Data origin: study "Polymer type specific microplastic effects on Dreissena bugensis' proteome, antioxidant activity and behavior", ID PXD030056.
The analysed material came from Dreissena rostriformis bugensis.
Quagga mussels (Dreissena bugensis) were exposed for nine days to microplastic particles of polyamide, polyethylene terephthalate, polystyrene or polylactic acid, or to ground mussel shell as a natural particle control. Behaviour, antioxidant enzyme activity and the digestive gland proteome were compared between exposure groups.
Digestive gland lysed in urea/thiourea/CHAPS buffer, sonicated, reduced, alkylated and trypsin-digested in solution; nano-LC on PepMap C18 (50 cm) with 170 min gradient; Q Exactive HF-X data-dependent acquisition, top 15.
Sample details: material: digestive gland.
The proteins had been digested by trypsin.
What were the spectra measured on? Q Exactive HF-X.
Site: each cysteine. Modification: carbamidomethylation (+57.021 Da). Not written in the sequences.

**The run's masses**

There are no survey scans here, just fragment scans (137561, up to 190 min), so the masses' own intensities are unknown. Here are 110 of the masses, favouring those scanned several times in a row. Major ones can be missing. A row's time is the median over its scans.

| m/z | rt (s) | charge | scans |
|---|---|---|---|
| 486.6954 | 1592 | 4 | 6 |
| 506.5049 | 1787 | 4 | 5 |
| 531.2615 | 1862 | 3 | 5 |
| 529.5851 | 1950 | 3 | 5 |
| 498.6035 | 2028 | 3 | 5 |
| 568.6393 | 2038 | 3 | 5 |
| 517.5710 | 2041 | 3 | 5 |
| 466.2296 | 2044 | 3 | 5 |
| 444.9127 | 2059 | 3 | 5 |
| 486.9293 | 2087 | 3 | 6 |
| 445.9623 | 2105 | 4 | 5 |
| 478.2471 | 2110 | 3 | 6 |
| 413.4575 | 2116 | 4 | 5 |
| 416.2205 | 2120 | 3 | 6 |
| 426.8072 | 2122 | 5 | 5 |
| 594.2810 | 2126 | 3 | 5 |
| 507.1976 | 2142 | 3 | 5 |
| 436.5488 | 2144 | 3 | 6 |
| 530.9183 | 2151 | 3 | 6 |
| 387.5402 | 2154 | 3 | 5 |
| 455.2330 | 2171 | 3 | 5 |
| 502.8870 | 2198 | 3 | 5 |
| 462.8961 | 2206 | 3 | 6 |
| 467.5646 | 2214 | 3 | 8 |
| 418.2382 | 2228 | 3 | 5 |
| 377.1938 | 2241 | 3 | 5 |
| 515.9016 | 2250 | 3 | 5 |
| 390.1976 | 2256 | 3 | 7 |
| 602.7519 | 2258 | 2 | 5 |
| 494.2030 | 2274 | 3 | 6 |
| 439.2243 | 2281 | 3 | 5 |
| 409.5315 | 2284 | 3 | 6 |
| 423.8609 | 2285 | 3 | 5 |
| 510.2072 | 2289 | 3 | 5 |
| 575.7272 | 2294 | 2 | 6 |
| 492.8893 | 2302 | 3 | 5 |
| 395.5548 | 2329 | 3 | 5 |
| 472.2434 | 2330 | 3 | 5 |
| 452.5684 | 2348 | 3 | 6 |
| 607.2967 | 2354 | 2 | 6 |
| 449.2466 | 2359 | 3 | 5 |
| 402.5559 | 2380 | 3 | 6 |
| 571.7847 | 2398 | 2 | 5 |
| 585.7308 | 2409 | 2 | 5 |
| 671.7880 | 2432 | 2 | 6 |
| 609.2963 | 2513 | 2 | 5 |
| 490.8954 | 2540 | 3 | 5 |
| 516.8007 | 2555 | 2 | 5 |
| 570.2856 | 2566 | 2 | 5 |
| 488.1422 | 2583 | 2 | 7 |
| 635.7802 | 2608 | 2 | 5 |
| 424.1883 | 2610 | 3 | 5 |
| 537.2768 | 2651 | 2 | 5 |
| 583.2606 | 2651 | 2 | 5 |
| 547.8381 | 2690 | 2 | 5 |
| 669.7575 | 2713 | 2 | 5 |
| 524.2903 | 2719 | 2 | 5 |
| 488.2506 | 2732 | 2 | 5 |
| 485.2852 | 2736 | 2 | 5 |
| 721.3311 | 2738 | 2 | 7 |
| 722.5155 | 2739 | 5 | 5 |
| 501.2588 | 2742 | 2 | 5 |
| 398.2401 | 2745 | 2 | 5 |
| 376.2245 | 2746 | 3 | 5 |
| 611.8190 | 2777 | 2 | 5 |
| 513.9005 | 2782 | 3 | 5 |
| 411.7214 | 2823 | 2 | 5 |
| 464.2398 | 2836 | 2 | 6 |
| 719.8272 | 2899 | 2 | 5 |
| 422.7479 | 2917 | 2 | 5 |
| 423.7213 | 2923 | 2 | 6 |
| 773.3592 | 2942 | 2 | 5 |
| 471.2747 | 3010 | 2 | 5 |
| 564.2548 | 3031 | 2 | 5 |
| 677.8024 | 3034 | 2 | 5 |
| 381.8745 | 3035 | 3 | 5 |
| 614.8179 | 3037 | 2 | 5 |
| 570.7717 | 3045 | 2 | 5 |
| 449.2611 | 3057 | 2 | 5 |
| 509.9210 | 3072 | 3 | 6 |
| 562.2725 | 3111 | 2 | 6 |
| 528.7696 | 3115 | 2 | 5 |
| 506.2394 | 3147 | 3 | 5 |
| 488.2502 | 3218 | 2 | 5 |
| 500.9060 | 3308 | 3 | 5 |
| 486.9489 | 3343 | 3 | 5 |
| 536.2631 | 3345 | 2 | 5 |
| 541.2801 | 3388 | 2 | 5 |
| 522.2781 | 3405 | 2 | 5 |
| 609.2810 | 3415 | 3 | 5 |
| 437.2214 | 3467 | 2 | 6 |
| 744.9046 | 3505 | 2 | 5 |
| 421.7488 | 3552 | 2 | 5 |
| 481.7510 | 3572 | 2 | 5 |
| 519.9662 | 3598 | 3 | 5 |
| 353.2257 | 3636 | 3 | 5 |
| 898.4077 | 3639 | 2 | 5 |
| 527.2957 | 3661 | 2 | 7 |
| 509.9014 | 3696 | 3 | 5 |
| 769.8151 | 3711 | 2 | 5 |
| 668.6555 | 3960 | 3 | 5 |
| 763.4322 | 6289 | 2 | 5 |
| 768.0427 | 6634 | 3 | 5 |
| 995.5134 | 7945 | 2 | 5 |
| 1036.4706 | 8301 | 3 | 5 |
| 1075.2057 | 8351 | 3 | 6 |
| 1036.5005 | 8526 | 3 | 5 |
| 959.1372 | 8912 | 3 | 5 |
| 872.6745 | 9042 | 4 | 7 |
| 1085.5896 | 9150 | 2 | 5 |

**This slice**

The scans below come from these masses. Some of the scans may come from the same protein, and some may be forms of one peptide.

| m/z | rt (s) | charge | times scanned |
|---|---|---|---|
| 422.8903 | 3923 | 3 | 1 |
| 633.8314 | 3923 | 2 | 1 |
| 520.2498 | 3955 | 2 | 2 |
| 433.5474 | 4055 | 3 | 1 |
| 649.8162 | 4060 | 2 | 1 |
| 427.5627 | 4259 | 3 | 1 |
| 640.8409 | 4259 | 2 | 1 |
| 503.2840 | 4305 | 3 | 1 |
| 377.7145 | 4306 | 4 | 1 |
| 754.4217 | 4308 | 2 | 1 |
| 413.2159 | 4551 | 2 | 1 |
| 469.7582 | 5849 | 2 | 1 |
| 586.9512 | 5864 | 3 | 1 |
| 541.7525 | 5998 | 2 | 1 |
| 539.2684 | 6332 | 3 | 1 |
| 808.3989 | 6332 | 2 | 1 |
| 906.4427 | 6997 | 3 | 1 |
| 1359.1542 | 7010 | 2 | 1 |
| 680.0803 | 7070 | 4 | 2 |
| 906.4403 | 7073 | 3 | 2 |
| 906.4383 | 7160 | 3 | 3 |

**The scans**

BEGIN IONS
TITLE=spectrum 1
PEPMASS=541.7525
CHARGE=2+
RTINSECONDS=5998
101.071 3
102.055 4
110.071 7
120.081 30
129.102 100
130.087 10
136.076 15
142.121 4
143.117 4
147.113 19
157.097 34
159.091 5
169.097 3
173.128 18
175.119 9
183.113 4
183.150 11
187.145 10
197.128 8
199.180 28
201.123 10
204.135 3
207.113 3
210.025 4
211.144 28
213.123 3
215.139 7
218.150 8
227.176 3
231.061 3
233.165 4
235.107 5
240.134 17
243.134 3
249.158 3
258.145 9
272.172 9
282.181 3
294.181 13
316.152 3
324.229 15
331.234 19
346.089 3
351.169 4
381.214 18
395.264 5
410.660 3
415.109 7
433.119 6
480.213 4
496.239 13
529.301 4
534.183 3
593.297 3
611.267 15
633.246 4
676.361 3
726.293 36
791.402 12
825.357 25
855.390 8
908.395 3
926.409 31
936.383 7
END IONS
Assignment: [+43.0058]-ITVDDDSFK (high)
Protein: Galectin (DPMN_087444, A0A9D4KST6, Dreissena polymorpha)
Matched peaks: 147.113 -> y1; 294.181 -> y2; 381.214 -> y3; 496.239 -> y4; 611.267 -> y5; 726.293 -> y6; 825.357 -> y7; 926.409 -> y8; 157.097 -> b1; 258.145 -> b2; 130.087 -> y1-NH3; 908.395 -> y8-H2O; 240.134 -> b2-H2O; 129.102 -> a1; 173.128 -> int(TV-CO); 183.113 -> int(TV-H2O); 201.123 -> int(TV); 207.113 -> int(SF-CO); 231.061 -> int(DD); 235.107 -> int(SF); 316.152 -> int(TVD); 346.089 -> int(DDD); 433.119 -> int(DDDS); 120.081 -> immonium F

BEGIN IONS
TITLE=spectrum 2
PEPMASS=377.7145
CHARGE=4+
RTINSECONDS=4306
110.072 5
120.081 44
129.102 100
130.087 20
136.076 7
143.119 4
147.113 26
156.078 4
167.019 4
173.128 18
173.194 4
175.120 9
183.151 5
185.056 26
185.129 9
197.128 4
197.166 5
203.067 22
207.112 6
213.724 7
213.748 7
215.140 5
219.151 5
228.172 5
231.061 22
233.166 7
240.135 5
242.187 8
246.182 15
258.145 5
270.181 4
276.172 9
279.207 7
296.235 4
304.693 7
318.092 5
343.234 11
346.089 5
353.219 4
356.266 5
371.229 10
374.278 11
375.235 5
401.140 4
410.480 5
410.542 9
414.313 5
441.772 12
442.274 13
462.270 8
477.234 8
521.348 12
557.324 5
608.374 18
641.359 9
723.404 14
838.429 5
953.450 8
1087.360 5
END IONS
Assignment: IKITVDDDSFKVK (very high)
Protein: a variant or close relative of Galectin (DPMN_087444, A0A9D4KST6, Dreissena polymorpha)
Matched peaks: 147.113 -> y1; 246.182 -> y2; 374.278 -> y3; 521.348 -> y4; 608.374 -> y5; 304.693 -> y5^2; 723.404 -> y6; 838.429 -> y7; 953.450 -> y8; 477.234 -> y8^2; 242.187 -> b2; 129.102 -> y1-H2O; 130.087 -> y1-NH3; 228.172 -> y2-H2O; 356.266 -> y3-H2O; 318.092 -> int(DDS); 343.234 -> int(KIT); 346.089 -> int(DDD); 462.270 -> int(SFKV); 120.081 -> immonium F

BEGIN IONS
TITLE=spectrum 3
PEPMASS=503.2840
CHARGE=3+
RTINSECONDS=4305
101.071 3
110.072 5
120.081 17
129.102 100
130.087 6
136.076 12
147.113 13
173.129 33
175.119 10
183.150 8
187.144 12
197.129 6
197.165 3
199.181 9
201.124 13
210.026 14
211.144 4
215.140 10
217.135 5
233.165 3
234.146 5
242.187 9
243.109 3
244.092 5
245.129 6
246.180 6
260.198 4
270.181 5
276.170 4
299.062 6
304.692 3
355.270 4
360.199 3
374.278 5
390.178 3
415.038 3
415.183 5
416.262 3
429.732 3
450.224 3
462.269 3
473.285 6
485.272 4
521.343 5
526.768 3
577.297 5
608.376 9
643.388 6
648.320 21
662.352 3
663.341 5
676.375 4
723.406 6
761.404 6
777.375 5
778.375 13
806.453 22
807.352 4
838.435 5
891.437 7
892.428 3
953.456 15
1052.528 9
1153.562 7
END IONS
The same neutral mass as scan 2, in a different charge state and at about the same time. Shared peaks include that scan's y2, y3, y4, y5, y5^2, y6, y7 and y8.
Assignment: IKITVDDDSFKVK (very high)
Protein: a variant or close relative of Galectin (DPMN_087444, A0A9D4KST6, Dreissena polymorpha)
Matched peaks: 147.113 -> y1; 246.180 -> y2; 374.278 -> y3; 521.343 -> y4; 608.376 -> y5; 304.692 -> y5^2; 723.406 -> y6; 838.435 -> y7; 953.456 -> y8; 1052.528 -> y9; 526.768 -> y9^2; 1153.562 -> y10; 577.297 -> y10^2; 242.187 -> b2; 355.270 -> b3; 129.102 -> y1-H2O; 130.087 -> y1-NH3; 462.269 -> int(SFKV); 120.081 -> immonium F
Apparently also in the isolation window: TVYGIIGQR, charge 2, m/z 503.79; its peaks: 175.119 -> y1; 201.124 -> b2; 360.199 -> y3; 473.285 -> y4; 643.388 -> y6; 806.453 -> y7

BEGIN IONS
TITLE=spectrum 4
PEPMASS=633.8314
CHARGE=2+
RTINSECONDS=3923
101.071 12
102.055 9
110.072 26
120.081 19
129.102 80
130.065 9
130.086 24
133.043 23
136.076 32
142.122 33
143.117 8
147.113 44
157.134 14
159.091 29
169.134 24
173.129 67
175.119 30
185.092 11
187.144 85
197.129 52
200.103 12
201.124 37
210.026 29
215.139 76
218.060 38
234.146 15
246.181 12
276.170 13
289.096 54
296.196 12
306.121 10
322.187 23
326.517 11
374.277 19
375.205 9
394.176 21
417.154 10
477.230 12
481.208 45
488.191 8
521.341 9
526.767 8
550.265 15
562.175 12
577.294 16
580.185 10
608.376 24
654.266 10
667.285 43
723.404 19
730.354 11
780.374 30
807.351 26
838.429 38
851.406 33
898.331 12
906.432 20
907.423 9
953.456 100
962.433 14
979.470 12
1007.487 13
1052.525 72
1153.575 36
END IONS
Against scan 2, the neutral mass is about 241.18 Da lighter. Shared peaks include scan 2's y2, y3, y4, y5, y6, y7, y8 and y8^2.
Assignment: ITVDDDSFKVK (very high)
Protein: a variant or close relative of Galectin (DPMN_087444, A0A9D4KST6, Dreissena polymorpha)
Matched peaks: 147.113 -> y1; 246.181 -> y2; 374.277 -> y3; 521.341 -> y4; 608.376 -> y5; 723.404 -> y6; 838.429 -> y7; 953.456 -> y8; 477.230 -> y8^2; 1052.525 -> y9; 526.767 -> y9^2; 1153.575 -> y10; 577.294 -> y10^2; 215.139 -> b2; 129.102 -> y1-H2O; 130.086 -> y1-NH3; 197.129 -> b2-H2O; 296.196 -> b3-H2O; 187.144 -> a2; 173.129 -> int(TV-CO); 201.124 -> int(TV); 276.170 -> int(FK); 120.081 -> immonium F
Apparently also in the isolation window: CGAQALWSCSK, charge 2, m/z 634.28; its peaks: 218.060 -> b2; 234.146 -> y2; 289.096 -> b3; 394.176 -> y3; 417.154 -> b4; 481.208 -> y4; 488.191 -> b5; 667.285 -> y5; 780.374 -> y6; 851.406 -> y7; 979.470 -> y8

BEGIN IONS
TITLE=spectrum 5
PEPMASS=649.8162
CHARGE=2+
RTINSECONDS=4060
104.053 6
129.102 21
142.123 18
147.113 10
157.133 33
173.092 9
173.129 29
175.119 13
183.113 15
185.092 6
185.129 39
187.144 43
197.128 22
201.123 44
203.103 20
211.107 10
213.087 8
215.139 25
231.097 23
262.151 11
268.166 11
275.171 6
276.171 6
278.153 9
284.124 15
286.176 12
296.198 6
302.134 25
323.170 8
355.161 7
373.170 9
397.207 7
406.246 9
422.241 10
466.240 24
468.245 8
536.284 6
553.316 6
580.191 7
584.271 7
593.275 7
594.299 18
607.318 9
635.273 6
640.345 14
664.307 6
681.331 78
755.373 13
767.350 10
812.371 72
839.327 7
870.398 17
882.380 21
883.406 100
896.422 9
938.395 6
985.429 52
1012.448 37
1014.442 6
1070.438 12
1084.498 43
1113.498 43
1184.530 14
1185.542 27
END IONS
Assignment: ITVDDDSFKMK (very high)
Protein: Galectin (DPMN_087444, A0A9D4KST6, Dreissena polymorpha)
Matched peaks: 147.113 -> y1; 278.153 -> y2; 406.246 -> y3; 553.316 -> y4; 640.345 -> y5; 755.373 -> y6; 870.398 -> y7; 985.429 -> y8; 1084.498 -> y9; 1185.542 -> y10; 593.275 -> y10^2; 215.139 -> b2; 129.102 -> y1-H2O; 536.284 -> y4-NH3; 584.271 -> y10-H2O^2; 197.128 -> b2-H2O; 296.198 -> b3-H2O; 187.144 -> a2; 104.053 -> immonium M
Apparently also in the isolation window: LATEAMSQGFSR, charge 2, m/z 649.31; its peaks: 175.119 -> y1; 185.129 -> b2; 262.151 -> y2; 286.176 -> b3; 466.240 -> y4; 594.299 -> y5; 681.331 -> y6; 812.371 -> y7; 883.406 -> y8; 1012.448 -> y9; 1113.498 -> y10; 1184.530 -> y11

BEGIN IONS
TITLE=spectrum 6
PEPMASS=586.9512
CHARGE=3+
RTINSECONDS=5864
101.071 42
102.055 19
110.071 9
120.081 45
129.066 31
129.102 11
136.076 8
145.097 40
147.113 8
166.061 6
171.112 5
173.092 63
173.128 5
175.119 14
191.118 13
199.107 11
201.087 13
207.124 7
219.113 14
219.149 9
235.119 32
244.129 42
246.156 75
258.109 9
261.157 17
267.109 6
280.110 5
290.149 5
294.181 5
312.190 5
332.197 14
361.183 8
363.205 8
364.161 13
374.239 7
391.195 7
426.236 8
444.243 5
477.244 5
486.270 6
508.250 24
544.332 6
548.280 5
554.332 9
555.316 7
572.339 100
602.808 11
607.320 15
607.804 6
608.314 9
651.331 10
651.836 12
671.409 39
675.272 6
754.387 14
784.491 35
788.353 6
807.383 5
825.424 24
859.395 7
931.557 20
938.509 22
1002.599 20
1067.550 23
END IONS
Assignment: no reliable match

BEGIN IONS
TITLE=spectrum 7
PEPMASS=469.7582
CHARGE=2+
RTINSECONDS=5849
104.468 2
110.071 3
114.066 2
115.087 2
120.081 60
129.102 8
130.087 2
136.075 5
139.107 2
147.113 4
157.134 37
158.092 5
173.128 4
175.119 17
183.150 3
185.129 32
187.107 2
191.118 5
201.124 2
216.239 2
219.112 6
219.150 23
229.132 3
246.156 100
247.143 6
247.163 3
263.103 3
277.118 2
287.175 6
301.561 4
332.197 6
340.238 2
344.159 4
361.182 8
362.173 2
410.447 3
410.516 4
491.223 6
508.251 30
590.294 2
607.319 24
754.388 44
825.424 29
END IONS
Assignment: IAFVFDAR (very high)
Protein: Galectin (DPMN_087444, A0A9D4KST6, Dreissena polymorpha)
Matched peaks: 175.119 -> y1; 246.156 -> y2; 361.182 -> y3; 508.251 -> y4; 607.319 -> y5; 754.388 -> y6; 825.424 -> y7; 185.129 -> b2; 332.197 -> b3; 158.092 -> y1-NH3; 229.132 -> y2-NH3; 344.159 -> y3-NH3; 491.223 -> y4-NH3; 590.294 -> y5-NH3; 157.134 -> a2; 191.118 -> int(AF-CO); 219.112 -> int(AF); 219.150 -> int(FV-CO); 247.143 -> int(FV); 263.103 -> int(FD); 362.173 -> int(VFD); 120.081 -> immonium F

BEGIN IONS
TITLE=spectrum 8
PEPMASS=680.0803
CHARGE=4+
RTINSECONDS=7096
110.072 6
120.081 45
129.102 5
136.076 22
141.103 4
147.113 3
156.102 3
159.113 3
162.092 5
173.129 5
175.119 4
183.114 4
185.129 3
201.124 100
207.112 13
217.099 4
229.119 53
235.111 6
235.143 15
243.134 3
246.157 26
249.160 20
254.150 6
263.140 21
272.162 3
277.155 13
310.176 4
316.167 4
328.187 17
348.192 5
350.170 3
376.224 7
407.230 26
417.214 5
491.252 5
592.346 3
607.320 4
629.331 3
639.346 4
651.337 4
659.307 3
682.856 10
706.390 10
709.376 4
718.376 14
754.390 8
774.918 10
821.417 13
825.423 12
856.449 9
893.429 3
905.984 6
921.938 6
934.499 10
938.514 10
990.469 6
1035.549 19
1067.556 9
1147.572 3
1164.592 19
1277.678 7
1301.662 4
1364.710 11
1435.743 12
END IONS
Assignment: FTVYLQHGPEDEPHE[+14.0157]VAFVFDAR (very low)
Protein: a variant or close relative of Galectin (DPMN_087444, A0A9D4KST6, Dreissena polymorpha), if the peptide is right
Matched peaks: 175.119 -> y1; 246.157 -> y2; 607.320 -> y5; 754.390 -> y6; 825.423 -> y7; 1067.556 -> y9; 1301.662 -> y11; 651.337 -> y11^2; 348.192 -> b3; 376.224 -> int(VYL); 110.072 -> immonium H; 120.081 -> immonium F; 136.076 -> immonium Y

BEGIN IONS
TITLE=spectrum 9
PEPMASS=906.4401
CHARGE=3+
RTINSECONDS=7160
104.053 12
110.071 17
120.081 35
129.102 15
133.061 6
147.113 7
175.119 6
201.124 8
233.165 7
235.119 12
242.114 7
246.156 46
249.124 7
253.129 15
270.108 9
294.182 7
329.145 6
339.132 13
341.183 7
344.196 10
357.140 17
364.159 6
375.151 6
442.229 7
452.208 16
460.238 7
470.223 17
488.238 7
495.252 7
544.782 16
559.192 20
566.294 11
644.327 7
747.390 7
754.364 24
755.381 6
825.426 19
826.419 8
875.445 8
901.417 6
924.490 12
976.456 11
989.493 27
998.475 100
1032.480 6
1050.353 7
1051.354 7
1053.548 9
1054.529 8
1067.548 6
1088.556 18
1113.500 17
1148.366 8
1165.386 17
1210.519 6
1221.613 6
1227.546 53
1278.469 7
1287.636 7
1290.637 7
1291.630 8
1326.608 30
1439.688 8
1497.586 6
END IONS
Assignment: none found

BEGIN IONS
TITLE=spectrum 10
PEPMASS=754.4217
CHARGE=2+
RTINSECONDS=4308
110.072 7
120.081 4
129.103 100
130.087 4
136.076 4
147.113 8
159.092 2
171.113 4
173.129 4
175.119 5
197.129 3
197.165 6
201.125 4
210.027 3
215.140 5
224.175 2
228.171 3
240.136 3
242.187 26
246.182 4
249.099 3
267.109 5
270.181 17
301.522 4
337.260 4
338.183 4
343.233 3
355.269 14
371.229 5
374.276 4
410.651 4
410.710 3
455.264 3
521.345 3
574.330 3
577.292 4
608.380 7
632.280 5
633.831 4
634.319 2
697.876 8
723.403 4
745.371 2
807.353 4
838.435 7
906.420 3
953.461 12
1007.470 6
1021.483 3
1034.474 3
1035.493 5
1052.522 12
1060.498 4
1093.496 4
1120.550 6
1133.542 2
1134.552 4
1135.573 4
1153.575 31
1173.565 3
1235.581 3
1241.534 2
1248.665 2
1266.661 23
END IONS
Same neutral mass as scan 2, in a different charge state and at about the same time. Shared peaks include scan 2's y1, y2, y3, y4, y5, y6, y7 and y8.
Assignment: IKITVDDDSFKVK (very high)
Protein: a variant or close relative of Galectin (DPMN_087444, A0A9D4KST6, Dreissena polymorpha)
Matched peaks: 147.113 -> y1; 246.182 -> y2; 374.276 -> y3; 521.345 -> y4; 608.380 -> y5; 723.403 -> y6; 838.435 -> y7; 953.461 -> y8; 1052.522 -> y9; 1153.575 -> y10; 577.292 -> y10^2; 1266.661 -> y11; 633.831 -> y11^2; 697.876 -> y12^2; 242.187 -> b2; 355.269 -> b3; 1134.552 -> b10; 129.103 -> y1-H2O; 130.087 -> y1-NH3; 228.171 -> y2-H2O; 410.710 -> y7-H2O^2; 1035.493 -> y9-NH3; 1135.573 -> y10-H2O; 1248.665 -> y11-H2O; 224.175 -> b2-H2O; 337.260 -> b3-H2O; 173.129 -> int(TV-CO); 197.129 -> int(IT-H2O); 201.125 -> int(TV); 215.140 -> int(IT); 343.233 -> int(KIT); 120.081 -> immonium F

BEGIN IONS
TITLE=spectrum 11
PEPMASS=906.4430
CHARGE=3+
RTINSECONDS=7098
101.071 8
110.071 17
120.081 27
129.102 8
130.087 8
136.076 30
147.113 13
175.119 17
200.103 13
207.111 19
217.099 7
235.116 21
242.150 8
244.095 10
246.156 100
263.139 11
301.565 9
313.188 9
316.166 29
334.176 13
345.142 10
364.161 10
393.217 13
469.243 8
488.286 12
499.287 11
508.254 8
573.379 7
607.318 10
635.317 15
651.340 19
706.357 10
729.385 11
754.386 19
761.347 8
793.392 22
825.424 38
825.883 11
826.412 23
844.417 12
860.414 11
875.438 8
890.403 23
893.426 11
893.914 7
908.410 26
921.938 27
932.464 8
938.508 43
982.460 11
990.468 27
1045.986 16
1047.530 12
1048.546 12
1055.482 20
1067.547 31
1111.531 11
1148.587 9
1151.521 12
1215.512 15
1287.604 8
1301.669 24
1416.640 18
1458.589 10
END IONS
Assignment: none found

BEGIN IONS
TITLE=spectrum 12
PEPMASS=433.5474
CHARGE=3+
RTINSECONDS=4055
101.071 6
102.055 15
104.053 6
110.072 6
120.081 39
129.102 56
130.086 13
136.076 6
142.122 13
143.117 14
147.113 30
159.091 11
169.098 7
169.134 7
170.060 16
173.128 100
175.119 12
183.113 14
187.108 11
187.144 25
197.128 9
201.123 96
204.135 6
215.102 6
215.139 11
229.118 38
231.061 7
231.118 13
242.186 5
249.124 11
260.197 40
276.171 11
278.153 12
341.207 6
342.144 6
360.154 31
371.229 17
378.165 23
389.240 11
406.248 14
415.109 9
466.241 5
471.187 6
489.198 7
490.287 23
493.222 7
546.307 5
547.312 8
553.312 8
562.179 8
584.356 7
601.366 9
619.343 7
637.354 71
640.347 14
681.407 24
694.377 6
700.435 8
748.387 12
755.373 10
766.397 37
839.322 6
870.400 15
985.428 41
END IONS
Same neutral mass as scan 5, at another charge and at about the same time. Recurring here: scan 5's y1, y2, y3, y4, y5, y6, y7 and y8.
Assignment: ITVDDDSFKMK (very high)
Protein: Galectin (DPMN_087444, A0A9D4KST6, Dreissena polymorpha)
Matched peaks: 147.113 -> y1; 278.153 -> y2; 406.248 -> y3; 553.312 -> y4; 640.347 -> y5; 755.373 -> y6; 870.400 -> y7; 985.428 -> y8; 493.222 -> y8^2; 215.139 -> b2; 129.102 -> y1-H2O; 130.086 -> y1-NH3; 197.128 -> b2-H2O; 187.144 -> a2; 104.053 -> immonium M; 120.081 -> immonium F

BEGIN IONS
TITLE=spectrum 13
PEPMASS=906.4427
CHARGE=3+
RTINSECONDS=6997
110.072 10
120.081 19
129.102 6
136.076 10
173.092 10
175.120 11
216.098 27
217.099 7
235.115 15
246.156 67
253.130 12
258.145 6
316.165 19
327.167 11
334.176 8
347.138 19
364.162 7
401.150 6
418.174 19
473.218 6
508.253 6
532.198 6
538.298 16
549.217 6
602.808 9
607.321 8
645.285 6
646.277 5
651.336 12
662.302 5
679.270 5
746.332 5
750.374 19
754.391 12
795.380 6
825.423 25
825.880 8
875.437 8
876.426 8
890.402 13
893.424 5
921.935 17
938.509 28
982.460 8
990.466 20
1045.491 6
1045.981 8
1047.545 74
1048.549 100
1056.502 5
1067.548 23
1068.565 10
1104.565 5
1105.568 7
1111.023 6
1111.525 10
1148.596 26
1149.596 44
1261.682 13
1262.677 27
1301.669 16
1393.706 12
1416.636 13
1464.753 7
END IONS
Assignment: none found

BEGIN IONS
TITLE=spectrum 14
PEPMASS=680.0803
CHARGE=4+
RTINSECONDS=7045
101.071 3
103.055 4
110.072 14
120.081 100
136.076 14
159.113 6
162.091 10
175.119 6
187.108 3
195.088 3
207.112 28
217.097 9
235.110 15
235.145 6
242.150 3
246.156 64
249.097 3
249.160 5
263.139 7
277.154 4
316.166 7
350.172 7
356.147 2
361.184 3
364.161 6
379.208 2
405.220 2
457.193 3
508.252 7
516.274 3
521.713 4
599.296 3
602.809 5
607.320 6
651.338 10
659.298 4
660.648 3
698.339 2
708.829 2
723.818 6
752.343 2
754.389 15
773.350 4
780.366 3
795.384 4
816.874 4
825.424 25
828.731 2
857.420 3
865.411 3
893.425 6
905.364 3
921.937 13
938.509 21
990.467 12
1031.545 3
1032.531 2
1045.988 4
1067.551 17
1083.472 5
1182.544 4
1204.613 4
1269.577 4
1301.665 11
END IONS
Assignment: FTVYLQHGPEDEPHE[+14.0157]VAFVFDAR (low)
Protein: a variant or close relative of Galectin (DPMN_087444, A0A9D4KST6, Dreissena polymorpha), if the peptide is right
Matched peaks: 175.119 -> y1; 246.156 -> y2; 361.184 -> y3; 508.252 -> y4; 607.320 -> y5; 754.389 -> y6; 825.424 -> y7; 1067.551 -> y9; 1204.613 -> y10; 602.809 -> y10^2; 1301.665 -> y11; 651.338 -> y11^2; 857.420 -> y22^3; 708.829 -> b12^2; 816.874 -> b14-H2O^2; 195.088 -> int(HG); 235.145 -> int(VY-CO); 242.150 -> int(LQ); 249.160 -> int(YL-CO); 263.139 -> int(VY); 277.154 -> int(YL); 364.161 -> int(EPH); 379.208 -> int(LQH); 101.071 -> immonium Q; 110.072 -> immonium H; 120.081 -> immonium F; 136.076 -> immonium Y

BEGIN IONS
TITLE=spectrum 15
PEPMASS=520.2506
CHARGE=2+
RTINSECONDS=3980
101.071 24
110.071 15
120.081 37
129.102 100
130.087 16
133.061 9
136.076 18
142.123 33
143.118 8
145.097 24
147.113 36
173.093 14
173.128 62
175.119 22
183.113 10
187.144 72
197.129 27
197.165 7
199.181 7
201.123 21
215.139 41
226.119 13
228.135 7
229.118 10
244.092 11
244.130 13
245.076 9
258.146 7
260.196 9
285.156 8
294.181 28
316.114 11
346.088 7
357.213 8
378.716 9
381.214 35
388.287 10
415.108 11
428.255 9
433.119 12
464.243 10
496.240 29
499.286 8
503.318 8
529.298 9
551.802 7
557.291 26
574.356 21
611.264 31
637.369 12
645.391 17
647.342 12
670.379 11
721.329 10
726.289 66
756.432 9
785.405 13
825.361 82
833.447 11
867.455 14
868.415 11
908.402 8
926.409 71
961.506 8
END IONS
Compared with scan 1, this peptide measures about 43.00 Da lighter. Recurring here: that scan's y1, y2, y3, y4, y5, y6, y7 and y8. Shifted by that mass: that scan's b2 to 215.139.
Assignment: ITVDDDSFK (very high)
Protein: Galectin (DPMN_087444, A0A9D4KST6, Dreissena polymorpha)
Matched peaks: 147.113 -> y1; 294.181 -> y2; 381.214 -> y3; 496.240 -> y4; 611.264 -> y5; 726.289 -> y6; 825.361 -> y7; 926.409 -> y8; 215.139 -> b2; 129.102 -> y1-H2O; 130.087 -> y1-NH3; 908.402 -> y8-H2O; 197.129 -> b2-H2O; 187.144 -> a2; 173.128 -> int(TV-CO); 183.113 -> int(TV-H2O); 201.123 -> int(TV); 346.088 -> int(DDD); 433.119 -> int(DDDS); 120.081 -> immonium F

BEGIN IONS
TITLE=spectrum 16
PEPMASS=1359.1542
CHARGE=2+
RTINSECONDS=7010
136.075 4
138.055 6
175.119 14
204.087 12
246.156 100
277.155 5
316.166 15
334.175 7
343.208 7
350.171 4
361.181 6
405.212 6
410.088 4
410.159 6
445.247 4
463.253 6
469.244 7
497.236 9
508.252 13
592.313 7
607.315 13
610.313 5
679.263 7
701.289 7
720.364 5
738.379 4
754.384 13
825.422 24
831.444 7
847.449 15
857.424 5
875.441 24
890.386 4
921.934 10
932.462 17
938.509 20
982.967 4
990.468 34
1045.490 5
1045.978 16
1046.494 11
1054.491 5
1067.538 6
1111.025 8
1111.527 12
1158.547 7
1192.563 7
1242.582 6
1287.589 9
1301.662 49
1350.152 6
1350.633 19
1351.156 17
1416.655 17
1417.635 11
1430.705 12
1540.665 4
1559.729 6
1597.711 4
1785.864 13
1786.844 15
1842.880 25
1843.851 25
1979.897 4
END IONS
Assignment: none found

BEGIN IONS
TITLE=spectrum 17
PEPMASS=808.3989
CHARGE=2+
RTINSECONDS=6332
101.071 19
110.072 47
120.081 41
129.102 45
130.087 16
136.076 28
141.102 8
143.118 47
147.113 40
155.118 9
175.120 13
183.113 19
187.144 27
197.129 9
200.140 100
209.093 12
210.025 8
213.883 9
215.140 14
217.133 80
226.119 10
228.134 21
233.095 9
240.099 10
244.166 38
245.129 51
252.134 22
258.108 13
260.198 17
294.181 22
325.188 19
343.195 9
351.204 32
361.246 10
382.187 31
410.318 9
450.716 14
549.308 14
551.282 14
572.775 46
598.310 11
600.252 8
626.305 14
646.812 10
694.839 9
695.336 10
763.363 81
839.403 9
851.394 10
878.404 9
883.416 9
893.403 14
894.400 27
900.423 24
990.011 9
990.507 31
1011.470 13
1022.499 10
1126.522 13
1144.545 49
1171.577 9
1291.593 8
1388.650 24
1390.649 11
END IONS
Assignment: unknown

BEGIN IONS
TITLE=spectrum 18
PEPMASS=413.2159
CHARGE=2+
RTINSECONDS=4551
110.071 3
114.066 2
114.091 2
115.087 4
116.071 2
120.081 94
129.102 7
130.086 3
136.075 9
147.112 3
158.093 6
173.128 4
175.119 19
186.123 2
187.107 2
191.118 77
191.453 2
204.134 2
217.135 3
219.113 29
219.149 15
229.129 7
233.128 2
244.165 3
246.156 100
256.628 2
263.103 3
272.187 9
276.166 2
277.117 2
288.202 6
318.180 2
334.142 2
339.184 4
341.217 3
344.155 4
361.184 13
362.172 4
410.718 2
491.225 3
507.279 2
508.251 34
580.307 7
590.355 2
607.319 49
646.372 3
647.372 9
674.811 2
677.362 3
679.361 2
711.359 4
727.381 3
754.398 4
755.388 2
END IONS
Compared with scan 7, the neutral mass is about 113.08 Da lighter. Shared peaks include scan 7's y1, y2, y3, y4 and y5. Moved by the same mass: scan 7's b3 to 219.113 (b2 here).
Assignment: AFVFDAR (very high)
Protein: Galectin (DPMN_087444, A0A9D4KST6, Dreissena polymorpha)
Matched peaks: 175.119 -> y1; 246.156 -> y2; 361.184 -> y3; 508.251 -> y4; 607.319 -> y5; 219.113 -> b2; 318.180 -> b3; 158.093 -> y1-NH3; 229.129 -> y2-NH3; 344.155 -> y3-NH3; 491.225 -> y4-NH3; 191.118 -> a2; 263.103 -> int(FD); 334.142 -> int(FDA); 362.172 -> int(VFD); 120.081 -> immonium F

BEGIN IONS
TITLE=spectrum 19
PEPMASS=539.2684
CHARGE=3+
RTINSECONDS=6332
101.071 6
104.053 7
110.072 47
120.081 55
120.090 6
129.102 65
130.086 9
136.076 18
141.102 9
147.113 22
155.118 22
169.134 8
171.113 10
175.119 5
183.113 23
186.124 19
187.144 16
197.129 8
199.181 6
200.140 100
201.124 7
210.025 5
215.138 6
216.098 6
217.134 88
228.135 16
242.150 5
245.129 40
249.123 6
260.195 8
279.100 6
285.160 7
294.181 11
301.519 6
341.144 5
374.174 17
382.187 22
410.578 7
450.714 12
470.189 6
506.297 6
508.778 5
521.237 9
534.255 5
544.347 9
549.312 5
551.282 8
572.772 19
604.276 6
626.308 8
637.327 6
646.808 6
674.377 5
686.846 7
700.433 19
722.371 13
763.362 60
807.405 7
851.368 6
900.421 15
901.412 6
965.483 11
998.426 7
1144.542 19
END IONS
Assignment: unidentified

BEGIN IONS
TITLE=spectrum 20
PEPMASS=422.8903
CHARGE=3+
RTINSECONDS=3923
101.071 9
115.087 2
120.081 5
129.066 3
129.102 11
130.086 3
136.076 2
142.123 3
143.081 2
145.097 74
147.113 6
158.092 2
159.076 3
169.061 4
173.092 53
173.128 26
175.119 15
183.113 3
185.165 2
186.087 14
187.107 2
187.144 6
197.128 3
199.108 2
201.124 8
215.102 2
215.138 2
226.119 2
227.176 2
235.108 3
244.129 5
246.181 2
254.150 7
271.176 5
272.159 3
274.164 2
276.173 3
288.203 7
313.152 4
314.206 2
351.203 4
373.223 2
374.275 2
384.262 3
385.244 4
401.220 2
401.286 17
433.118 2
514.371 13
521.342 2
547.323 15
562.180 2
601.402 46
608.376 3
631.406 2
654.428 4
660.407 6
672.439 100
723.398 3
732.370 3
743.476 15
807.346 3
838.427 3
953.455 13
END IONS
The same neutral mass as scan 4, in a different charge state and at about the same time. The peaks in common include that scan's y1, y2, y3, y4, y5, y6, y7 and y8.
Assignment: ITVDDDSFKVK (high)
Protein: a variant or close relative of Galectin (DPMN_087444, A0A9D4KST6, Dreissena polymorpha)
Matched peaks: 147.113 -> y1; 246.181 -> y2; 374.275 -> y3; 521.342 -> y4; 608.376 -> y5; 723.398 -> y6; 838.427 -> y7; 953.455 -> y8; 215.138 -> b2; 314.206 -> b3; 129.102 -> y1-H2O; 130.086 -> y1-NH3; 197.128 -> b2-H2O; 187.144 -> a2; 120.081 -> immonium F

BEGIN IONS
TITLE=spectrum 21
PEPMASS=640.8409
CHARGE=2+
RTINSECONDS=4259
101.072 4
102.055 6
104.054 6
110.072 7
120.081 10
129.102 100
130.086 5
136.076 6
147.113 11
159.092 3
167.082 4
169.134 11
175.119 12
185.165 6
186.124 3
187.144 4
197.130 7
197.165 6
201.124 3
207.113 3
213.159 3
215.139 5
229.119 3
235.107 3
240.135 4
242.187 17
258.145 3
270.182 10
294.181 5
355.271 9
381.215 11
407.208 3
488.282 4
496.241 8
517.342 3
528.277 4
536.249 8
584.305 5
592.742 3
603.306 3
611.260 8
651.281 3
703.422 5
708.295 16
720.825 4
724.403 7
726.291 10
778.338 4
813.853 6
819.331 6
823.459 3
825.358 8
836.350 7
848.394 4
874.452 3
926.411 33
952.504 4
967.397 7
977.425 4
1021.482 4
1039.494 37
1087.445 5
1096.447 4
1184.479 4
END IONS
Relative to scan 10, the neutral mass is about 227.16 Da lighter. The peaks in common include scan 10's b2, b3 and y1. Moved by the same mass: scan 10's y4 to 294.181 (y2 here), y5 to 381.215 (y3 here), y6 to 496.241 (y4 here), y7 to 611.260 (y5 here), y8 to 726.291 (y6 here).
Assignment: IKITVDDDSFK (very high)
Protein: Galectin (DPMN_087444, A0A9D4KST6, Dreissena polymorpha)
Matched peaks: 147.113 -> y1; 294.181 -> y2; 381.215 -> y3; 496.241 -> y4; 611.260 -> y5; 726.291 -> y6; 825.358 -> y7; 926.411 -> y8; 1039.494 -> y9; 584.305 -> y10^2; 242.187 -> b2; 355.271 -> b3; 129.102 -> y1-H2O; 130.086 -> y1-NH3; 1021.482 -> y9-H2O; 120.081 -> immonium F

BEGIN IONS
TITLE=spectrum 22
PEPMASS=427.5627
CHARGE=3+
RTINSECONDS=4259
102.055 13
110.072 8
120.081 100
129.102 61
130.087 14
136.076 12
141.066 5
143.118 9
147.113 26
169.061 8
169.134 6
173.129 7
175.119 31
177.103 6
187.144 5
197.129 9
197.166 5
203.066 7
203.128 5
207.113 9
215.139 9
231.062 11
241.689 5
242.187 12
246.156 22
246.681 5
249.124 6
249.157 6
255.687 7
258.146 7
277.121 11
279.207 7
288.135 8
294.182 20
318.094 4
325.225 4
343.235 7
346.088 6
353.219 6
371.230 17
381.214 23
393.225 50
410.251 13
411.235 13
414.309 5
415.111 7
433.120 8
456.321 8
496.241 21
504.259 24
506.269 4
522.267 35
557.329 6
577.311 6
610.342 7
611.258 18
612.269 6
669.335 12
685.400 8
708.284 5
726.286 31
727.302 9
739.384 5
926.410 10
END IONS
The same neutral mass as scan 21, at another charge and at about the same time. Recurring here: that scan's b2, y1, y2, y3, y4 and y8.
Assignment: IKITVDDDSFK (very high)
Protein: Galectin (DPMN_087444, A0A9D4KST6, Dreissena polymorpha)
Matched peaks: 147.113 -> y1; 294.182 -> y2; 381.214 -> y3; 496.241 -> y4; 926.410 -> y8; 242.187 -> b2; 456.321 -> b4; 393.225 -> b7^2; 129.102 -> y1-H2O; 130.087 -> y1-NH3; 708.284 -> y6-H2O; 169.134 -> b3-H2O^2; 187.144 -> int(IT-CO); 197.129 -> int(IT-H2O); 203.066 -> int(DS); 215.139 -> int(IT); 231.062 -> int(DD); 318.094 -> int(DDS); 325.225 -> int(KIT-H2O); 343.235 -> int(KIT); 346.088 -> int(DDD); 433.120 -> int(DDDS); 120.081 -> immonium F

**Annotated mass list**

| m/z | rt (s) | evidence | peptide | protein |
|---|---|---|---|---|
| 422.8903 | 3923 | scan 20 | ITVDDDSFKVK | a variant or close relative of Galectin (A0A9D4KST6) |
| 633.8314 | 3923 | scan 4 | ITVDDDSFKVK | a variant or close relative of Galectin (A0A9D4KST6) |
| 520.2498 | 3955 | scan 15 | ITVDDDSFK | Galectin (A0A9D4KST6) |
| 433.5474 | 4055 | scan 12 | ITVDDDSFKMK | Galectin (A0A9D4KST6) |
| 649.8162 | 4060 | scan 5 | ITVDDDSFKMK | Galectin (A0A9D4KST6) |
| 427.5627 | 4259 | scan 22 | IKITVDDDSFK | Galectin (A0A9D4KST6) |
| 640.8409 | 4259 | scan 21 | IKITVDDDSFK | Galectin (A0A9D4KST6) |
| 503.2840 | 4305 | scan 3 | IKITVDDDSFKVK | a variant or close relative of Galectin (A0A9D4KST6) |
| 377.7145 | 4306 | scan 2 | IKITVDDDSFKVK | a variant or close relative of Galectin (A0A9D4KST6) |
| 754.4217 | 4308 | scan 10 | IKITVDDDSFKVK | a variant or close relative of Galectin (A0A9D4KST6) |
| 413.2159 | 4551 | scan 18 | AFVFDAR | Galectin (A0A9D4KST6) |
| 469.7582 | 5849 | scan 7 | IAFVFDAR | Galectin (A0A9D4KST6) |
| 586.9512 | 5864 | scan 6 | unknown | - |
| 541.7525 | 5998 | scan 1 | [+43.0058]-ITVDDDSFK | Galectin (A0A9D4KST6) |
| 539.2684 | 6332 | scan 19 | unknown | - |
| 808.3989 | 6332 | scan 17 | unknown | - |
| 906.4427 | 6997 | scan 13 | unknown | - |
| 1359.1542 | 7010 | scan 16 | unknown | - |
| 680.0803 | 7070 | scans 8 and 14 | FTVYLQHGPEDEPHE[+14.0157]VAFVFDAR (uncertain) | a variant or close relative of Galectin (A0A9D4KST6), if the peptide is right |
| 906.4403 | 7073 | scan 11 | unknown | - |
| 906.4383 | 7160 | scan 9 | unknown | - |

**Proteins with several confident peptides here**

- Scans 1, 2, 3, 4, 5, 7, 10, 12, 15, 18, 20, 21 and 22: 7 peptides of Galectin (DPMN_087444, A0A9D4KST6, Dreissena polymorpha) or of its close relatives. Scans 8 and 14 may belong here too.